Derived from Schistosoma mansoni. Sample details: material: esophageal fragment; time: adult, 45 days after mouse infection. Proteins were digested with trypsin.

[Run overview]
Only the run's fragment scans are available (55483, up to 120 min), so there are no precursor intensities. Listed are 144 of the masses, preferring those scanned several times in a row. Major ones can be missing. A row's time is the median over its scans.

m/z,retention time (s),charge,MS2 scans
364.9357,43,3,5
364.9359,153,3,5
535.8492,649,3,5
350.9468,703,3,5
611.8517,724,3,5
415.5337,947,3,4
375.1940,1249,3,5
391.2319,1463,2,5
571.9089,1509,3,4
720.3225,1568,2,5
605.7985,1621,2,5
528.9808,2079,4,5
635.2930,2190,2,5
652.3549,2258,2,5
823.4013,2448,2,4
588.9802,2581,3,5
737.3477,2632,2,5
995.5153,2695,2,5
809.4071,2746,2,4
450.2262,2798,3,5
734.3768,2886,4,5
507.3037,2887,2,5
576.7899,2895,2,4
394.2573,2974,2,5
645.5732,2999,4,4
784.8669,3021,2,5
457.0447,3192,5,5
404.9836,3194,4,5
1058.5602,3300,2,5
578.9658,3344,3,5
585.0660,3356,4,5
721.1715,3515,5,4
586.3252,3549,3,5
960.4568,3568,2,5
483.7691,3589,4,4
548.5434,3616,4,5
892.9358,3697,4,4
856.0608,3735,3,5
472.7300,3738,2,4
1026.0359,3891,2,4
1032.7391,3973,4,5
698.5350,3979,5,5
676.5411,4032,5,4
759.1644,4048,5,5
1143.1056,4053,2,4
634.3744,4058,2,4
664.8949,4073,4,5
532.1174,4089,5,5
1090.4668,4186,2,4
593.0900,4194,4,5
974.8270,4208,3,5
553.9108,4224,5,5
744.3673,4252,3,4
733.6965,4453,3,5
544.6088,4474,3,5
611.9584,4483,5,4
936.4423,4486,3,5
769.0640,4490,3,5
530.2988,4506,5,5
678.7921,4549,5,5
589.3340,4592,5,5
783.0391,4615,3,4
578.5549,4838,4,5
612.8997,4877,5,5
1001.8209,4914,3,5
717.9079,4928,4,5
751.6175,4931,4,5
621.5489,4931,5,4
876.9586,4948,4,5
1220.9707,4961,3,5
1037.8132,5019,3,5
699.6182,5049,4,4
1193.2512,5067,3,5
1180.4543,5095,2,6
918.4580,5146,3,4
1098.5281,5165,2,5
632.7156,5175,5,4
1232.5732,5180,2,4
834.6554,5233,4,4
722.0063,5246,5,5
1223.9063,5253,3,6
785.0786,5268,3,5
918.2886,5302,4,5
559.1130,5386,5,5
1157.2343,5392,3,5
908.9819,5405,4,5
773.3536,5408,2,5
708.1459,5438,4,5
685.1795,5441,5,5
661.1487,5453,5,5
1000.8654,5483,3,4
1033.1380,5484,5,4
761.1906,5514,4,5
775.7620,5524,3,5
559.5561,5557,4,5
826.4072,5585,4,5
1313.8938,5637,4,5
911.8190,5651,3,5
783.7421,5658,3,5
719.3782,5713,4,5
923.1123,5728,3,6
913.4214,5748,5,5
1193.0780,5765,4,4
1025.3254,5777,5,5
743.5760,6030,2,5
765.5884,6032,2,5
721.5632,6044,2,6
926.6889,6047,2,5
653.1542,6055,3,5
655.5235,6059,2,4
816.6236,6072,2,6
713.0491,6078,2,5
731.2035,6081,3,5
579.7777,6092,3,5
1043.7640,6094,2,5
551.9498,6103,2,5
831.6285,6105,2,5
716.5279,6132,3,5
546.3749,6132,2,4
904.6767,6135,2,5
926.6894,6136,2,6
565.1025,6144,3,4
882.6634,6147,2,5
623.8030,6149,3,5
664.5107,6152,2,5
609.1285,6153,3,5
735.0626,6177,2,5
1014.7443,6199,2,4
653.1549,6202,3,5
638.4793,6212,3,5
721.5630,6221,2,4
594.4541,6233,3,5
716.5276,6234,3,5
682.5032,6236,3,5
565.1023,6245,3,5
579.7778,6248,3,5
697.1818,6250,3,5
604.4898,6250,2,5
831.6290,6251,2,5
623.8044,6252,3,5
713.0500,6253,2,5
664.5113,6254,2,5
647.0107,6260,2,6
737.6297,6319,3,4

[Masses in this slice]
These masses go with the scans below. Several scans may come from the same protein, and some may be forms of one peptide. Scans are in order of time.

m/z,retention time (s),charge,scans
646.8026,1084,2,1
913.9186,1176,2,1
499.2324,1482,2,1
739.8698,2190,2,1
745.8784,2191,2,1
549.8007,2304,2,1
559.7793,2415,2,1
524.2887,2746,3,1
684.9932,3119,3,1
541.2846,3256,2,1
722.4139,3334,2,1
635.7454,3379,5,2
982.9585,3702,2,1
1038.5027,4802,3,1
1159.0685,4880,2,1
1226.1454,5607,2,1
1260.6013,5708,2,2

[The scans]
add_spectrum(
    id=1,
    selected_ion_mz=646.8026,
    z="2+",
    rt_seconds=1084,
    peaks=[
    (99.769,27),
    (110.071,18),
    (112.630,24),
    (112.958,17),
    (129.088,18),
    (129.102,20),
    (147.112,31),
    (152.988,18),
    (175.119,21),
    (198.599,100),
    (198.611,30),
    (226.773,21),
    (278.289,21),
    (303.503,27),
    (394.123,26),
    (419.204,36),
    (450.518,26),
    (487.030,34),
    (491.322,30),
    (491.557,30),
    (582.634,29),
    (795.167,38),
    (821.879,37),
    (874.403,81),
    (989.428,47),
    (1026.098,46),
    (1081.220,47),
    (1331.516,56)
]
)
Candidates:
* FRDPNENTGSR	90%
Source protein: GOLD domain-containing protein (A0A5K4F6B7)
Assignments: 874.403 (y8+); 989.428 (y9+); 419.204 (b3+); 175.119 (y1+)

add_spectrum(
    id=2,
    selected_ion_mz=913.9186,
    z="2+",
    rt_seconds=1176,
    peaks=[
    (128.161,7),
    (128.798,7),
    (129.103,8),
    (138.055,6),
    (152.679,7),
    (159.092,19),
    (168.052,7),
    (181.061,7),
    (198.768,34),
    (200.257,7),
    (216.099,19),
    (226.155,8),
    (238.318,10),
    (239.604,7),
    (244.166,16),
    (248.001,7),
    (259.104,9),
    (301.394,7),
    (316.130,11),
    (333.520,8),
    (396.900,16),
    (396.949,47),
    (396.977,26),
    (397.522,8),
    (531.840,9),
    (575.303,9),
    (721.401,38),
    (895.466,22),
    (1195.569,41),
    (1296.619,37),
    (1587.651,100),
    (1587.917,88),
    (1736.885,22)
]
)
Candidates:
* SQWETGDQSSPHDKPK	90%
Source protein: GOLD domain-containing protein (A0A5K4F6B7)
Assignments: 1195.569 (y11+); 721.401 (y6+); 1296.619 (y12+); 895.466 (y8+); 159.092 (immonium W); 216.099 (b2+); 244.166 (y2+); 226.155 (y2-H2O+); 129.103 (y1-H2O+)

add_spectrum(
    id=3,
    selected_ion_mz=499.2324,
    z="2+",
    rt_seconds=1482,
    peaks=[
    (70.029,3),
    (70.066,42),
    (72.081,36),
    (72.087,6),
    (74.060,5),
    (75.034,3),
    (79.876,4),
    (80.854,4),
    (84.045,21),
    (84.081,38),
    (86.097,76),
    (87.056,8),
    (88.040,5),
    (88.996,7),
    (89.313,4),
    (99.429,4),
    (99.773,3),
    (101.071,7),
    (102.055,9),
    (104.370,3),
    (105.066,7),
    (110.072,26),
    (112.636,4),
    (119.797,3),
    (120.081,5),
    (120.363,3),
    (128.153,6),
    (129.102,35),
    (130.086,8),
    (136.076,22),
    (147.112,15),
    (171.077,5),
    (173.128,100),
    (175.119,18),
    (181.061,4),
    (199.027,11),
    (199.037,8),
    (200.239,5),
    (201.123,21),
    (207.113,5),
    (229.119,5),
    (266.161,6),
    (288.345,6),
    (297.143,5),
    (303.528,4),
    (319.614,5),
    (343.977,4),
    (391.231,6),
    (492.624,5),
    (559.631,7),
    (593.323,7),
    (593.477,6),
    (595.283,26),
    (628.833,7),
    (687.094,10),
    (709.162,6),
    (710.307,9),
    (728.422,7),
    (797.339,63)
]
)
Candidates:
* SLSDEQYR	98%
Source protein: DNAj-related (A0A3Q0KNX7)
Assignments: 173.128 (a2+); 86.097 (immonium L/I); 797.339 (y6+); 595.283 (y4+); 136.076 (immonium Y); 201.123 (b2+); 84.045 (immonium E-H2O); 175.119 (y1+); 102.055 (immonium E); 710.307 (y5+); 101.071 (immonium Q); 88.040 (immonium D)

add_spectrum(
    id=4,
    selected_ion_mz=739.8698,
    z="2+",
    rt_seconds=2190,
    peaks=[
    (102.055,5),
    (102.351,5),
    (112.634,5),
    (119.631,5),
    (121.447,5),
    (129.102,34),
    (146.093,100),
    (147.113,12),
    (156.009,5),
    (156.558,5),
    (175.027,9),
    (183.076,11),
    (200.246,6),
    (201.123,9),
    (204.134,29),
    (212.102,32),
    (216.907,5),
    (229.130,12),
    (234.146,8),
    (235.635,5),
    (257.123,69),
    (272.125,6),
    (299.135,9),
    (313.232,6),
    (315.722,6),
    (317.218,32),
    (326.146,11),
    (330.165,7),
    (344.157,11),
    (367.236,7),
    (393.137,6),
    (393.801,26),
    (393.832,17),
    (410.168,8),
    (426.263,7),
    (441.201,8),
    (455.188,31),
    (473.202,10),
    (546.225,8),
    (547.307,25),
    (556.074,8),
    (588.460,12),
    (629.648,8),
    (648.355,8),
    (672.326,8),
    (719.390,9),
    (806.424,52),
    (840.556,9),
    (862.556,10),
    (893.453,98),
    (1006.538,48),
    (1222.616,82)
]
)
Candidates:
* (cam)-AQSELSSATTELGK	65%
Source protein: F-ATPase delta subunit (C4QJA1), if the peptide is right
Assignments: 893.453 (y9+); 1222.616 (y12+); 257.123 (b2+); 806.424 (y8+); 1006.538 (y10+); 129.102 (y1-H2O+); 317.218 (y3+); 455.188 (b4-H2O+); 204.134 (y2+); 547.307 (y5+); 229.130 (a2+); 147.113 (y1+); 344.157 (b3+); 326.146 (b3-H2O+); 473.202 (b4+); 201.123 (LS internal); 719.390 (y7+); 648.355 (y6+); 330.165 (SEL internal); 102.055 (immonium E)

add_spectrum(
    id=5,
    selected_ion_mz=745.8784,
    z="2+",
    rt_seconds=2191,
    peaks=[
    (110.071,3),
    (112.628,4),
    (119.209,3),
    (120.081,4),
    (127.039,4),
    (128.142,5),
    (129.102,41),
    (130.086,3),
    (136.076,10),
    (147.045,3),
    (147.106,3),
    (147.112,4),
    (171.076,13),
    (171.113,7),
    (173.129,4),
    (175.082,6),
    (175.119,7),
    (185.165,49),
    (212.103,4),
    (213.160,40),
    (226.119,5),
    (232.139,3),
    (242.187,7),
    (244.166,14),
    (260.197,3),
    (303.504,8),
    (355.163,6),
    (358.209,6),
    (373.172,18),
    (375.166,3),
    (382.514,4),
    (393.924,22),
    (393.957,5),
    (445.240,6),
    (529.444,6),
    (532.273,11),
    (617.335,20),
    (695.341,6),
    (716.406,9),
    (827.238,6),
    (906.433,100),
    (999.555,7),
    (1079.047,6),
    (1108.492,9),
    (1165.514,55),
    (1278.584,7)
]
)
Candidates:
* LVIGSDPNYSSNPK	99%
Source protein: EGF-like domain-containing protein (A0A5K4F1F8)
Assignments: 906.433 (y8+); 1165.514 (y11+); 185.165 (a2+); 129.102 (y1-H2O+); 213.160 (b2+); 373.172 (IGSD internal); 244.166 (y2+); 532.273 (y5+); 136.076 (immonium Y); 1108.492 (y10+); 171.113 (IG internal); 695.341 (y6+); 358.209 (y3+); 445.240 (y4+); 212.103 (PN internal); 147.112 (y1+); 375.166 (PNY internal); 130.086 (y1-NH3+)

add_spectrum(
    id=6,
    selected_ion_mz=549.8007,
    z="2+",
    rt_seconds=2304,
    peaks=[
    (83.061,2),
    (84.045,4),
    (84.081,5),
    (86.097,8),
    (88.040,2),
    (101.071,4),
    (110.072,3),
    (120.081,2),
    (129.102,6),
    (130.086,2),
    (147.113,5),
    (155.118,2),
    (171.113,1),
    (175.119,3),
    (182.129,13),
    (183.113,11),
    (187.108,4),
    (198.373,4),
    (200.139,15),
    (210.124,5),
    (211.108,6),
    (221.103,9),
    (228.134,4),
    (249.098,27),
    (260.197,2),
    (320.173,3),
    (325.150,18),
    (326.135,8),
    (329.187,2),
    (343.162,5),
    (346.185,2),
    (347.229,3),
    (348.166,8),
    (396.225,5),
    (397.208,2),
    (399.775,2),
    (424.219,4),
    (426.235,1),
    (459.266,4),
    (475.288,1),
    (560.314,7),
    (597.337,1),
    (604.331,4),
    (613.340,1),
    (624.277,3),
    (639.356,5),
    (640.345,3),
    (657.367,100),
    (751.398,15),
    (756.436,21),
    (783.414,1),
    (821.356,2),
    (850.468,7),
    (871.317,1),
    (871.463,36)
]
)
Candidates:
* QVDVPTLNGR	99%
Source protein: F-ATPase delta subunit (C4QJA1)
Assignments: 657.367 (y6+); 871.463 (y8+); 756.436 (y7+); 325.150 (b3-H2O+); 200.139 (a2+); 326.135 (b3-NH3+); 86.097 (immonium L/I); 560.314 (y5+); 211.108 (b2-NH3+); 343.162 (b3+); 210.124 (b2-H2O+); 639.356 (y6-H2O+); 459.266 (y4+); 424.219 (b4-H2O+); 84.045 (immonium Q-NH3); 101.071 (a1+); 228.134 (b2+); 640.345 (y6-NH3+); 175.119 (y1+); 346.185 (y3+); 88.040 (immonium D); 329.187 (y6++); 426.235 (PTLN internal)

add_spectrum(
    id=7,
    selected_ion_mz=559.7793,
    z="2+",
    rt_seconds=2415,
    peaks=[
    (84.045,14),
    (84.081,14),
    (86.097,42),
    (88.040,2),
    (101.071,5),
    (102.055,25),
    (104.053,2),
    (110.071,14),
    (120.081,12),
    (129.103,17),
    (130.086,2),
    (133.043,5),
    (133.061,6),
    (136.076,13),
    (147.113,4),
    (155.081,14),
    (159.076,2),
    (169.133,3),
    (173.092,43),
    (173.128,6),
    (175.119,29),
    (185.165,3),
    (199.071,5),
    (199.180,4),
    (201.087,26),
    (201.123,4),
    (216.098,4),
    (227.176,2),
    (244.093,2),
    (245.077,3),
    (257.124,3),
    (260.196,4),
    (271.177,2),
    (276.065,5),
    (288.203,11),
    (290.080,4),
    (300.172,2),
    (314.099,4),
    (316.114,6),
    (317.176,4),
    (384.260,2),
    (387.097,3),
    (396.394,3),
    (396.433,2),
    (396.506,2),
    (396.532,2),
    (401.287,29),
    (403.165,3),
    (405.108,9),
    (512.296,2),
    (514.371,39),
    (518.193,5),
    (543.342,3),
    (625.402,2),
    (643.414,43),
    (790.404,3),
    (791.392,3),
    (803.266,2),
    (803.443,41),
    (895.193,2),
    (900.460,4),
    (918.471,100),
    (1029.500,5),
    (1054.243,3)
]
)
Candidates:
* AEDC(cam)EILIR	99%
Source protein: Complex III assembly factor LYRM7 (A0AA82N824)
Assignments: 918.471 (y7+); 643.414 (y5+); 173.092 (a2+); 86.097 (immonium L/I); 803.443 (y6+); 514.371 (y4+); 175.119 (y1+); 401.287 (y3+); 201.087 (b2+); 102.055 (immonium E); 84.045 (immonium E-H2O); 288.203 (y2+); 405.108 (EDC(cam) internal); 316.114 (b3+); 276.065 (DC(cam) internal); 518.193 (DC(cam)EI internal); 1029.500 (y8-H2O+); 133.043 (immonium C(cam)); 290.080 (C(cam)E internal); 900.460 (y7-H2O+); 199.180 (IL-CO internal); 403.165 (C(cam)EI internal); 245.077 (ED internal); 387.097 (EDC(cam)-H2O internal); 384.260 (y3-NH3+); 227.176 (IL internal); 625.402 (y5-H2O+); 88.040 (immonium D); 271.177 (y2-NH3+)

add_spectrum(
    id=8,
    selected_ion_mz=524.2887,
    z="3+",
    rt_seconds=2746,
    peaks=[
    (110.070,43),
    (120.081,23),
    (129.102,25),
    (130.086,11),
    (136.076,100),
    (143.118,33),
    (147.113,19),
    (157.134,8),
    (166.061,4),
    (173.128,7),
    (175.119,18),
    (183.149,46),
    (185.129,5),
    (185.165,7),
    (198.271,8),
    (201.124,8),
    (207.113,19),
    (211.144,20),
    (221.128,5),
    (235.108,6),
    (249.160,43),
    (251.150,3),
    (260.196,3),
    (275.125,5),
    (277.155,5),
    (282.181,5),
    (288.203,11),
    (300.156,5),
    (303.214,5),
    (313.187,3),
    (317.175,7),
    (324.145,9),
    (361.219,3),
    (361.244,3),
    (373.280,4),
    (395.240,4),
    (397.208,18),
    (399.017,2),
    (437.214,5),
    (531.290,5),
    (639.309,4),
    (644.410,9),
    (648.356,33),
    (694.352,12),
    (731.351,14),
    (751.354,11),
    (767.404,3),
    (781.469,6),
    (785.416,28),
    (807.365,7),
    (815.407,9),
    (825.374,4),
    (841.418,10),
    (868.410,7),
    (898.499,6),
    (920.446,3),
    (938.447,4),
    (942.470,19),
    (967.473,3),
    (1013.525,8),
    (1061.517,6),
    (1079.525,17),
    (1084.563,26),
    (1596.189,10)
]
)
Candidates:
* LYPIADIHGTETLK	99%
Source protein: DNAj-related (A0A3Q0KNX7)
Assignments: 136.076 (immonium Y); 183.149 (PI-CO internal); 249.160 (a2+); 110.070 (immonium H); 648.356 (y6+); 785.416 (y7+); 1084.563 (y10+); 129.102 (y1-H2O+); 211.144 (PI internal); 147.113 (y1+); 397.208 (PIAD internal); 130.086 (y1-NH3+); 1013.525 (y9+); 157.134 (IA-CO internal); 898.499 (y8+); 282.181 (PIA internal); 185.129 (IA internal); 300.156 (IAD internal); 277.155 (b2+); 437.214 (ADIH internal); 361.244 (y3+); 251.150 (IH internal); 767.404 (y7-H2O+); 260.196 (y2+)

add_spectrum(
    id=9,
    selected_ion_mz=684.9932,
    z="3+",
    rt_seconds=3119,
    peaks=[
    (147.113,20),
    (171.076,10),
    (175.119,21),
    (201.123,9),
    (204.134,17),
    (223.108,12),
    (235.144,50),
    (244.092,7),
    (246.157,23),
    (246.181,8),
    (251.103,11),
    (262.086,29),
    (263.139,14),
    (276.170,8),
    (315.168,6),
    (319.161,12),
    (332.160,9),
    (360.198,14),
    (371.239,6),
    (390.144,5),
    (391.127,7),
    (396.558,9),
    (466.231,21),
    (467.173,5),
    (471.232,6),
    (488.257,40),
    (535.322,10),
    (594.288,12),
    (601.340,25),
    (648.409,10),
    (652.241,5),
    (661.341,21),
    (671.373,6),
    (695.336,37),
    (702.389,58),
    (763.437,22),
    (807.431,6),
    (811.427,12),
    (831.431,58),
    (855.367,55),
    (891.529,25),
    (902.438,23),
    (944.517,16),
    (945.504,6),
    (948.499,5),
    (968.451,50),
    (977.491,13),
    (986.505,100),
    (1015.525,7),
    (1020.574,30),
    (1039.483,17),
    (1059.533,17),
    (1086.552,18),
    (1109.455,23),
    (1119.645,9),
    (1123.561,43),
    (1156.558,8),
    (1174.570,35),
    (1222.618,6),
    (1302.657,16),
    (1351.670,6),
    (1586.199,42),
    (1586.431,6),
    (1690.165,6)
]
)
Candidates:
* TC(cam)ENVFKDDIETLQNAR	99%
Source protein: Complex III assembly factor LYRM7 (A0AA82N824)
Assignments: 702.389 (y6+); 831.431 (y7+); 488.257 (y4+); 1174.570 (y10+); 262.086 (b2+); 601.340 (y5+); 1109.455 (b9+); 246.157 (y2+); 175.119 (y1+); 1059.533 (y9+); 944.517 (y8+); 1302.657 (y11+); 360.198 (y3+); 1156.558 (y10-H2O+); 391.127 (b3+); 471.232 (y4-NH3+)
Likely interfering peptide: LKLNSDAC(cam)LALC(cam)TQFDGK [z=3] - 147.113 (y1+); 204.134 (y2+); 319.161 (y3+); 466.231 (y4+); 594.288 (y5+); 671.373 (b6+); 695.336 (y6+); 855.367 (y7+); 902.438 (b8+); 968.451 (y8+); 1015.525 (b9+); 1039.483 (y9+)

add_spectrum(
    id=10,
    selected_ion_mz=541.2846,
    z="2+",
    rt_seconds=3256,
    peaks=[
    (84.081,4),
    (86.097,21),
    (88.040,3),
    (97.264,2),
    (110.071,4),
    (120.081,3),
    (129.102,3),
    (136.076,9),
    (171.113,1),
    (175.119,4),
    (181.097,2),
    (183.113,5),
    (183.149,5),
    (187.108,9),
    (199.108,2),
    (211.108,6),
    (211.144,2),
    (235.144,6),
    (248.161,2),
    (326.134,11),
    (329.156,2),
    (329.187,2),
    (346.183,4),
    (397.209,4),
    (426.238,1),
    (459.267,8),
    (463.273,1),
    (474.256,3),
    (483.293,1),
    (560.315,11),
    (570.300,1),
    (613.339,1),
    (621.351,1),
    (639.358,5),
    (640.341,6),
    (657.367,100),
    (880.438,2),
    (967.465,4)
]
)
Against scan 6, the neutral mass is about 17.03 Da lighter. The peaks in common include scan 6's y1+, y3+, y4+, y5+, y6+ and y6++. Shifted by that mass: that scan's b2+ to 211.108, b3+ to 326.134.
Candidates:
* (pyro)-QVDVPTLNGR	99%
Source protein: F-ATPase delta subunit (C4QJA1)
Assignments: 657.367 (y6+); 86.097 (immonium L/I); 560.315 (y5+); 326.134 (b3+); 459.267 (y4+); 640.341 (y6-NH3+); 211.108 (b2+); 183.113 (a2+); 639.358 (y6-H2O+); 175.119 (y1+); 346.183 (y3+); 88.040 (immonium D); 199.108 (PT internal); 329.187 (y6++); 329.156 (y3-NH3+); 181.097 (PT-H2O internal); 171.113 (PT-CO internal); 426.238 (PTLN internal)

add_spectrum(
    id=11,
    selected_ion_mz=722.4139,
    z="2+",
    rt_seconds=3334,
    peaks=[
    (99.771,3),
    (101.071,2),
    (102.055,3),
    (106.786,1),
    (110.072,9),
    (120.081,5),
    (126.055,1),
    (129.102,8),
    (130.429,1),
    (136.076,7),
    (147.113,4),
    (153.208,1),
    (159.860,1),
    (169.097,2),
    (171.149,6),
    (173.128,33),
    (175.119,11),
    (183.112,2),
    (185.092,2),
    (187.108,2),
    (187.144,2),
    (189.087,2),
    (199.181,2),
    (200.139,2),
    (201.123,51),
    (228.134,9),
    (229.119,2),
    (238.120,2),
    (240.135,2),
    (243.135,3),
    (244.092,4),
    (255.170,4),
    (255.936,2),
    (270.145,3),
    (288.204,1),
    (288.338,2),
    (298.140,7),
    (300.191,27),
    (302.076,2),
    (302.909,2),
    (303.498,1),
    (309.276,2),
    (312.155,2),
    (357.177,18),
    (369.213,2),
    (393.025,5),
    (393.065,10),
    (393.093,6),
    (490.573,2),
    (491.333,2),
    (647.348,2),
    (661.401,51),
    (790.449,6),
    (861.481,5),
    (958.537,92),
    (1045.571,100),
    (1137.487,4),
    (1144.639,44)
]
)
Candidates:
* SIVVSPAEPIYLR	99%
Source protein: SID1 transmembrane family member 1 (A0A5K4FBR5)
Assignments: 1045.571 (y9+); 958.537 (y8+); 661.401 (y5+); 201.123 (b2+); 1144.639 (y10+); 173.128 (a2+); 300.191 (b3+); 175.119 (y1+); 298.140 (PAE internal); 136.076 (immonium Y); 790.449 (y6+); 861.481 (y7+); 102.055 (immonium E); 183.112 (b2-H2O+); 169.097 (PA internal); 185.092 (SP internal); 187.108 (VS internal); 288.204 (y2+)

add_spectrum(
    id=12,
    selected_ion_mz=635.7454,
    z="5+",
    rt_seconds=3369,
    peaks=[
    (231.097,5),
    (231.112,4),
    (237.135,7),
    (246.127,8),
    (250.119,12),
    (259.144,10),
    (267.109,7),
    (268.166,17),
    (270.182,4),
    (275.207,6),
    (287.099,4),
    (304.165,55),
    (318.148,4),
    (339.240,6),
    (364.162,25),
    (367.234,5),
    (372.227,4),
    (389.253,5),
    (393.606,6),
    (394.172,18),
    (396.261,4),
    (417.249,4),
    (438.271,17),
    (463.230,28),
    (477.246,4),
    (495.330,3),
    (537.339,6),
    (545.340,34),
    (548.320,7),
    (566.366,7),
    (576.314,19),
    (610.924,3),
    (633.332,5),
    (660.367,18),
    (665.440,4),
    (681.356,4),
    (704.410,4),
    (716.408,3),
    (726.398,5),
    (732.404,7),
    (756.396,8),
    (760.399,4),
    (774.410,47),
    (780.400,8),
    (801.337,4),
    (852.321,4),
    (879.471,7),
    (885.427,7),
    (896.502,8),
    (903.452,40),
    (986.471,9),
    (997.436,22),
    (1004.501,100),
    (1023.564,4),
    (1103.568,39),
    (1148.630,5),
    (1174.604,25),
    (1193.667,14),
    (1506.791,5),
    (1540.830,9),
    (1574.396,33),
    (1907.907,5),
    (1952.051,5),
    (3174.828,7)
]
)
Candidates:
* FGVLPEHVPTVGC(cam)LKPGIVAVTENDGNVKK	90%
Source protein: F-ATPase delta subunit (C4QJA1)
Assignments: 1004.501 (y9+); 304.165 (b3+); 774.410 (y7+); 903.452 (y8+); 1103.568 (y10+); 545.340 (y5+); 463.230 (PEHV internal); 1174.604 (y11+); 364.162 (PEH internal); 660.367 (y6+); 268.166 (PGI internal); 438.271 (PGIVA internal); 1540.830 (y15+); 780.400 (b7+); 756.396 (y7-H2O+); 267.109 (EH internal); 237.135 (HV internal); 879.471 (b8+); 275.207 (y2+); 537.339 (PGIVAV internal); 339.240 (LKP internal); 231.097 (TE internal); 367.234 (GVLP internal); 389.253 (a4+); 287.099 (NDG internal); 270.182 (GVL internal); 396.261 (LKPG internal); 417.249 (b4+); 477.246 (LPEH internal)

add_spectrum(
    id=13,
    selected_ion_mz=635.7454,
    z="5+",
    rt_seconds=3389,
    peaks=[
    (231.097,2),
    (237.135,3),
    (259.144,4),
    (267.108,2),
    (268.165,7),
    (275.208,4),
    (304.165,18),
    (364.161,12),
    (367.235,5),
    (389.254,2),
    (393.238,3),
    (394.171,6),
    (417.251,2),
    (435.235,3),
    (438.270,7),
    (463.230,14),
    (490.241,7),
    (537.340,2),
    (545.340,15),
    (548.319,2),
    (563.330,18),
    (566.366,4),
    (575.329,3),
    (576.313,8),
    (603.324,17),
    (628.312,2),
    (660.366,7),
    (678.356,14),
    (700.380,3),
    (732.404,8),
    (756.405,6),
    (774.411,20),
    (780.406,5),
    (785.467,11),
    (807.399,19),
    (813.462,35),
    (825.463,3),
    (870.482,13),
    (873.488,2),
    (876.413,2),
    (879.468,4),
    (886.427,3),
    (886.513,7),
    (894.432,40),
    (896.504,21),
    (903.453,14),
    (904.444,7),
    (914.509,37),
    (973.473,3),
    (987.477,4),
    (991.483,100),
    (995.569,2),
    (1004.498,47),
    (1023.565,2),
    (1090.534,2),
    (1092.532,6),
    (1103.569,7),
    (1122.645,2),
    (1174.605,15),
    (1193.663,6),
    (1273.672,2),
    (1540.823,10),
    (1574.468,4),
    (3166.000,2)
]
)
Same precursor as scan 12 and at about the same time. Shared peaks include that scan's y5+, y6+, y7+, y8+, y9+, y10+, y11+ and y15+.
Candidates:
* FGVLPEHVPTVGC(cam)LKPGIVAVTENDGNVKK	90%
Source protein: F-ATPase delta subunit (C4QJA1)
Assignments: 1004.498 (y9+); 774.411 (y7+); 304.165 (b3+); 545.340 (y5+); 1174.605 (y11+); 463.230 (PEHV internal); 903.453 (y8+); 364.161 (PEH internal); 1540.823 (y15+); 438.270 (PGIVA internal); 660.366 (y6+); 1103.569 (y10+); 268.165 (PGI internal); 756.405 (y7-H2O+); 367.235 (GVLP internal); 780.406 (b7+); 879.468 (b8+); 275.208 (y2+); 987.477 (y9-NH3+); 435.235 (HVPT internal); 886.427 (y8-NH3+); 628.312 (PTVGC(cam)L internal); 389.254 (a4+); 1273.672 (y12+); 537.340 (PGIVAV internal); 417.251 (b4+)
Likely interfering peptide: FADRIPITPSEDFQLR [z=3] - 490.241 (b4+); 563.330 (y4+); 603.324 (b5+); 678.356 (y5+); 700.380 (b6+); 807.399 (y6+); 813.462 (b7+); 894.432 (y7+); 914.509 (b8+); 991.483 (y8+); 1092.532 (y9+)

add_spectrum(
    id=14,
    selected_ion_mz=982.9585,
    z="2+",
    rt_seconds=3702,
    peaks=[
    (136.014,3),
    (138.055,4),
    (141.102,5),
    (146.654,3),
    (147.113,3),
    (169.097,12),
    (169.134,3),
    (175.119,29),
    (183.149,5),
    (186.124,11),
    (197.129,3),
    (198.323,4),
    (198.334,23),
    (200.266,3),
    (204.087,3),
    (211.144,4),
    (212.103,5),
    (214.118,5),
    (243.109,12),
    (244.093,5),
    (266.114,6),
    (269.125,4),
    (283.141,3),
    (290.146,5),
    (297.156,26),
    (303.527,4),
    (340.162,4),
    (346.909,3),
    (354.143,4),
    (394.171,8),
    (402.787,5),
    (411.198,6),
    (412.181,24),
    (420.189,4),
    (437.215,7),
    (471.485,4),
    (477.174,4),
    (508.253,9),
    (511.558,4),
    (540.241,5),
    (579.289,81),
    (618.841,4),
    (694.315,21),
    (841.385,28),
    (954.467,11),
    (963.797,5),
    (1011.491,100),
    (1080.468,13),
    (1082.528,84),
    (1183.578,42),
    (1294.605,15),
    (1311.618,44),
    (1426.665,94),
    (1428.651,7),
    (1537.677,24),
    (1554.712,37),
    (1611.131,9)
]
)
Candidates:
* GANPAQDQTAGLFDAAFDR	99%
Source protein: Serine/threonine kinase (A0A3Q0KJY5)
Assignments: 1011.491 (y9+); 1426.665 (y13+); 1082.528 (y10+); 579.289 (y5+); 1183.578 (y11+); 1554.712 (y14+); 175.119 (y1+); 841.385 (y7+); 297.156 (PAQ internal); 412.181 (PAQD internal); 694.315 (y6+); 1294.605 (y12-NH3+); 243.109 (b3+); 169.097 (PA internal); 954.467 (y8+); 508.253 (y4+); 394.171 (b5-NH3+); 437.215 (y3+); 411.198 (b5+); 212.103 (NP internal); 244.093 (QD internal); 141.102 (PA-CO internal); 540.241 (PAQDQ internal); 290.146 (y2+); 340.162 (b4+); 420.189 (y3-NH3+); 283.141 (ANP internal)

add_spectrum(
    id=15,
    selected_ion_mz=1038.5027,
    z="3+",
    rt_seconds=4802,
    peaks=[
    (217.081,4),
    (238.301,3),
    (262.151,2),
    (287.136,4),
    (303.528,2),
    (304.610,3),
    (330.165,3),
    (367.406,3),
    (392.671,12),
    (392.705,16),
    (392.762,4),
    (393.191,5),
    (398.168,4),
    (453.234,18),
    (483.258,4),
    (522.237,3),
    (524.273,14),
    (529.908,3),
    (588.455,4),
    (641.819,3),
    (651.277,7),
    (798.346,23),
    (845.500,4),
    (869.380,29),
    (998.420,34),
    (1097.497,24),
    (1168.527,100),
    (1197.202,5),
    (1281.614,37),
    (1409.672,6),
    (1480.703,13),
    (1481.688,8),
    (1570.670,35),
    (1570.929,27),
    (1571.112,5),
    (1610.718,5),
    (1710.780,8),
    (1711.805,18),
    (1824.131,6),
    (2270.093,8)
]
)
Candidates:
* AQSELSSATTELGKTEAQIAVEAFEEMSR	99%
Source protein: F-ATPase delta subunit (C4QJA1)
Assignments: 1168.527 (y10+); 1281.614 (y11+); 998.420 (y8+); 869.380 (y7+); 1097.497 (y9+); 798.346 (y6+); 1480.703 (y13+); 1710.780 (y15+); 651.277 (y5+); 1409.672 (y12+); 393.191 (y3+); 287.136 (b3+); 398.168 (b4-H2O+); 217.081 (SE internal); 522.237 (y4+); 330.165 (SEL internal); 262.151 (y2+)

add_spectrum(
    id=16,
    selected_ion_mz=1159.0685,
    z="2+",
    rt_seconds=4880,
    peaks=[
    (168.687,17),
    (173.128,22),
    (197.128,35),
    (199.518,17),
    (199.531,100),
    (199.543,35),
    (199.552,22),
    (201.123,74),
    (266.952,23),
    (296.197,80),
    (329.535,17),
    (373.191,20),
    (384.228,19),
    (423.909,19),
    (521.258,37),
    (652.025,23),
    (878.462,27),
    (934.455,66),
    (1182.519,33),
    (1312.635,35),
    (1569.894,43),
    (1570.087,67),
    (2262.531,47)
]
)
Candidates: no confident match

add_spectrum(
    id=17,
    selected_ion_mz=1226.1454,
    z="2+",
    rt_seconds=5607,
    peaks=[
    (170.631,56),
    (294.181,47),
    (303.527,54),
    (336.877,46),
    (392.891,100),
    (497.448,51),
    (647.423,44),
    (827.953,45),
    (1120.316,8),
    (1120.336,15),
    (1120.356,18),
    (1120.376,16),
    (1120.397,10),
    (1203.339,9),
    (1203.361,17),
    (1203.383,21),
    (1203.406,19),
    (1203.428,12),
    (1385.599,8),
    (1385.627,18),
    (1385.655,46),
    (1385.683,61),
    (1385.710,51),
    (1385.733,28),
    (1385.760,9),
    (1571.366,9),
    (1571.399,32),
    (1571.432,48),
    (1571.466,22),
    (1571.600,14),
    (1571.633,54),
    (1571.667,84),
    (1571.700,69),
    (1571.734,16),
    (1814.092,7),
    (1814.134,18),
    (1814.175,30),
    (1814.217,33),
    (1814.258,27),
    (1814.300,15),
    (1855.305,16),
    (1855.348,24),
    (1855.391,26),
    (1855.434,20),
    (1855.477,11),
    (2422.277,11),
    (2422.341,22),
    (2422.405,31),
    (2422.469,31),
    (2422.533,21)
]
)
Candidates: none found

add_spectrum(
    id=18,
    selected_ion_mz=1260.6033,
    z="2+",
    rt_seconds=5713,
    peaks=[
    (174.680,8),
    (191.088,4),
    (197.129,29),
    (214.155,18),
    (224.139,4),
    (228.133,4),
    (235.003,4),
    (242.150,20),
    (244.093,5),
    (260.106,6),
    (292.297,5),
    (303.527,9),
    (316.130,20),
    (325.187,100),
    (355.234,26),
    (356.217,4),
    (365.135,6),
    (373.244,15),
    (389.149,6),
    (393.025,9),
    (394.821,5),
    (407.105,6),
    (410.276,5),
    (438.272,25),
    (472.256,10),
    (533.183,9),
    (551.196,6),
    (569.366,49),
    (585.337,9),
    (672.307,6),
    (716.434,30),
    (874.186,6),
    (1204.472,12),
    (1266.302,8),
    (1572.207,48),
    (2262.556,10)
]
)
Candidates:
* WELQDSSNEDIVC(cam)VEFPVQLI	90%
Source protein: ML domain-containing protein (A0A3Q0KU93)
Assignments: 325.187 (PVQ internal); 569.366 (y5+); 716.434 (y6+); 355.234 (y3-H2O+); 438.272 (PVQL internal); 316.130 (b2+); 373.244 (y3+); 1204.472 (b10+); 472.256 (IVC(cam)V internal); 389.149 (C(cam)VE internal); 672.307 (b5+); 356.217 (y3-NH3+)

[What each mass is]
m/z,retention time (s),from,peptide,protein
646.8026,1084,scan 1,FRDPNENTGSR,GOLD domain-containing protein (A0A5K4F6B7)
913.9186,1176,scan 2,SQWETGDQSSPHDKPK,GOLD domain-containing protein (A0A5K4F6B7)
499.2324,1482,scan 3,SLSDEQYR,DNAj-related (A0A3Q0KNX7)
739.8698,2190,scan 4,(cam)-AQSELSSATTELGK (uncertain),"F-ATPase delta subunit (C4QJA1), if the peptide is right"
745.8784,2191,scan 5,LVIGSDPNYSSNPK,EGF-like domain-containing protein (A0A5K4F1F8)
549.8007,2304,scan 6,QVDVPTLNGR,F-ATPase delta subunit (C4QJA1)
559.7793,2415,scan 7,AEDC(cam)EILIR,Complex III assembly factor LYRM7 (A0AA82N824)
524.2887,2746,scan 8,LYPIADIHGTETLK,DNAj-related (A0A3Q0KNX7)
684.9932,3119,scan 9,TC(cam)ENVFKDDIETLQNAR,Complex III assembly factor LYRM7 (A0AA82N824)
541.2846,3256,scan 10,(pyro)-QVDVPTLNGR,F-ATPase delta subunit (C4QJA1)
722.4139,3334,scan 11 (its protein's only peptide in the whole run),SIVVSPAEPIYLR,SID1 transmembrane family member 1 (A0A5K4FBR5) (rests on one peptide)
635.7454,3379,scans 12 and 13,FGVLPEHVPTVGC(cam)LKPGIVAVTENDGNVKK,F-ATPase delta subunit (C4QJA1)
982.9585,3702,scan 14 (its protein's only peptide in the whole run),GANPAQDQTAGLFDAAFDR,Serine/threonine kinase (A0A3Q0KJY5) (rests on one peptide)
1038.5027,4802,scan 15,AQSELSSATTELGKTEAQIAVEAFEEMSR,F-ATPase delta subunit (C4QJA1)
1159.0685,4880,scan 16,no label,-
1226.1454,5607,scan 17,no label,-
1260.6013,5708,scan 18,WELQDSSNEDIVC(cam)VEFPVQLI,ML domain-containing protein (A0A3Q0KU93)

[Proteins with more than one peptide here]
- Scans 1 and 2: 2 peptides of GOLD domain-containing protein (A0A5K4F6B7). These scans cover residues 269-295 of its 603 residues.
- Scans 3 and 8: 2 peptides of DNAj-related (A0A3Q0KNX7). These scans cover residues 428-435 and 546-559 of its 949 residues.
- Scans 6, 10, 12, 13 and 15: 3 peptides of F-ATPase delta subunit (C4QJA1). These scans cover residues 47-86 and 127-155 of its 161 residues. Scan 4 may belong here too.
- Scans 7 and 9: 2 peptides of Complex III assembly factor LYRM7 (A0AA82N824). These scans cover residues 19-35 and 61-69 of its 105 residues.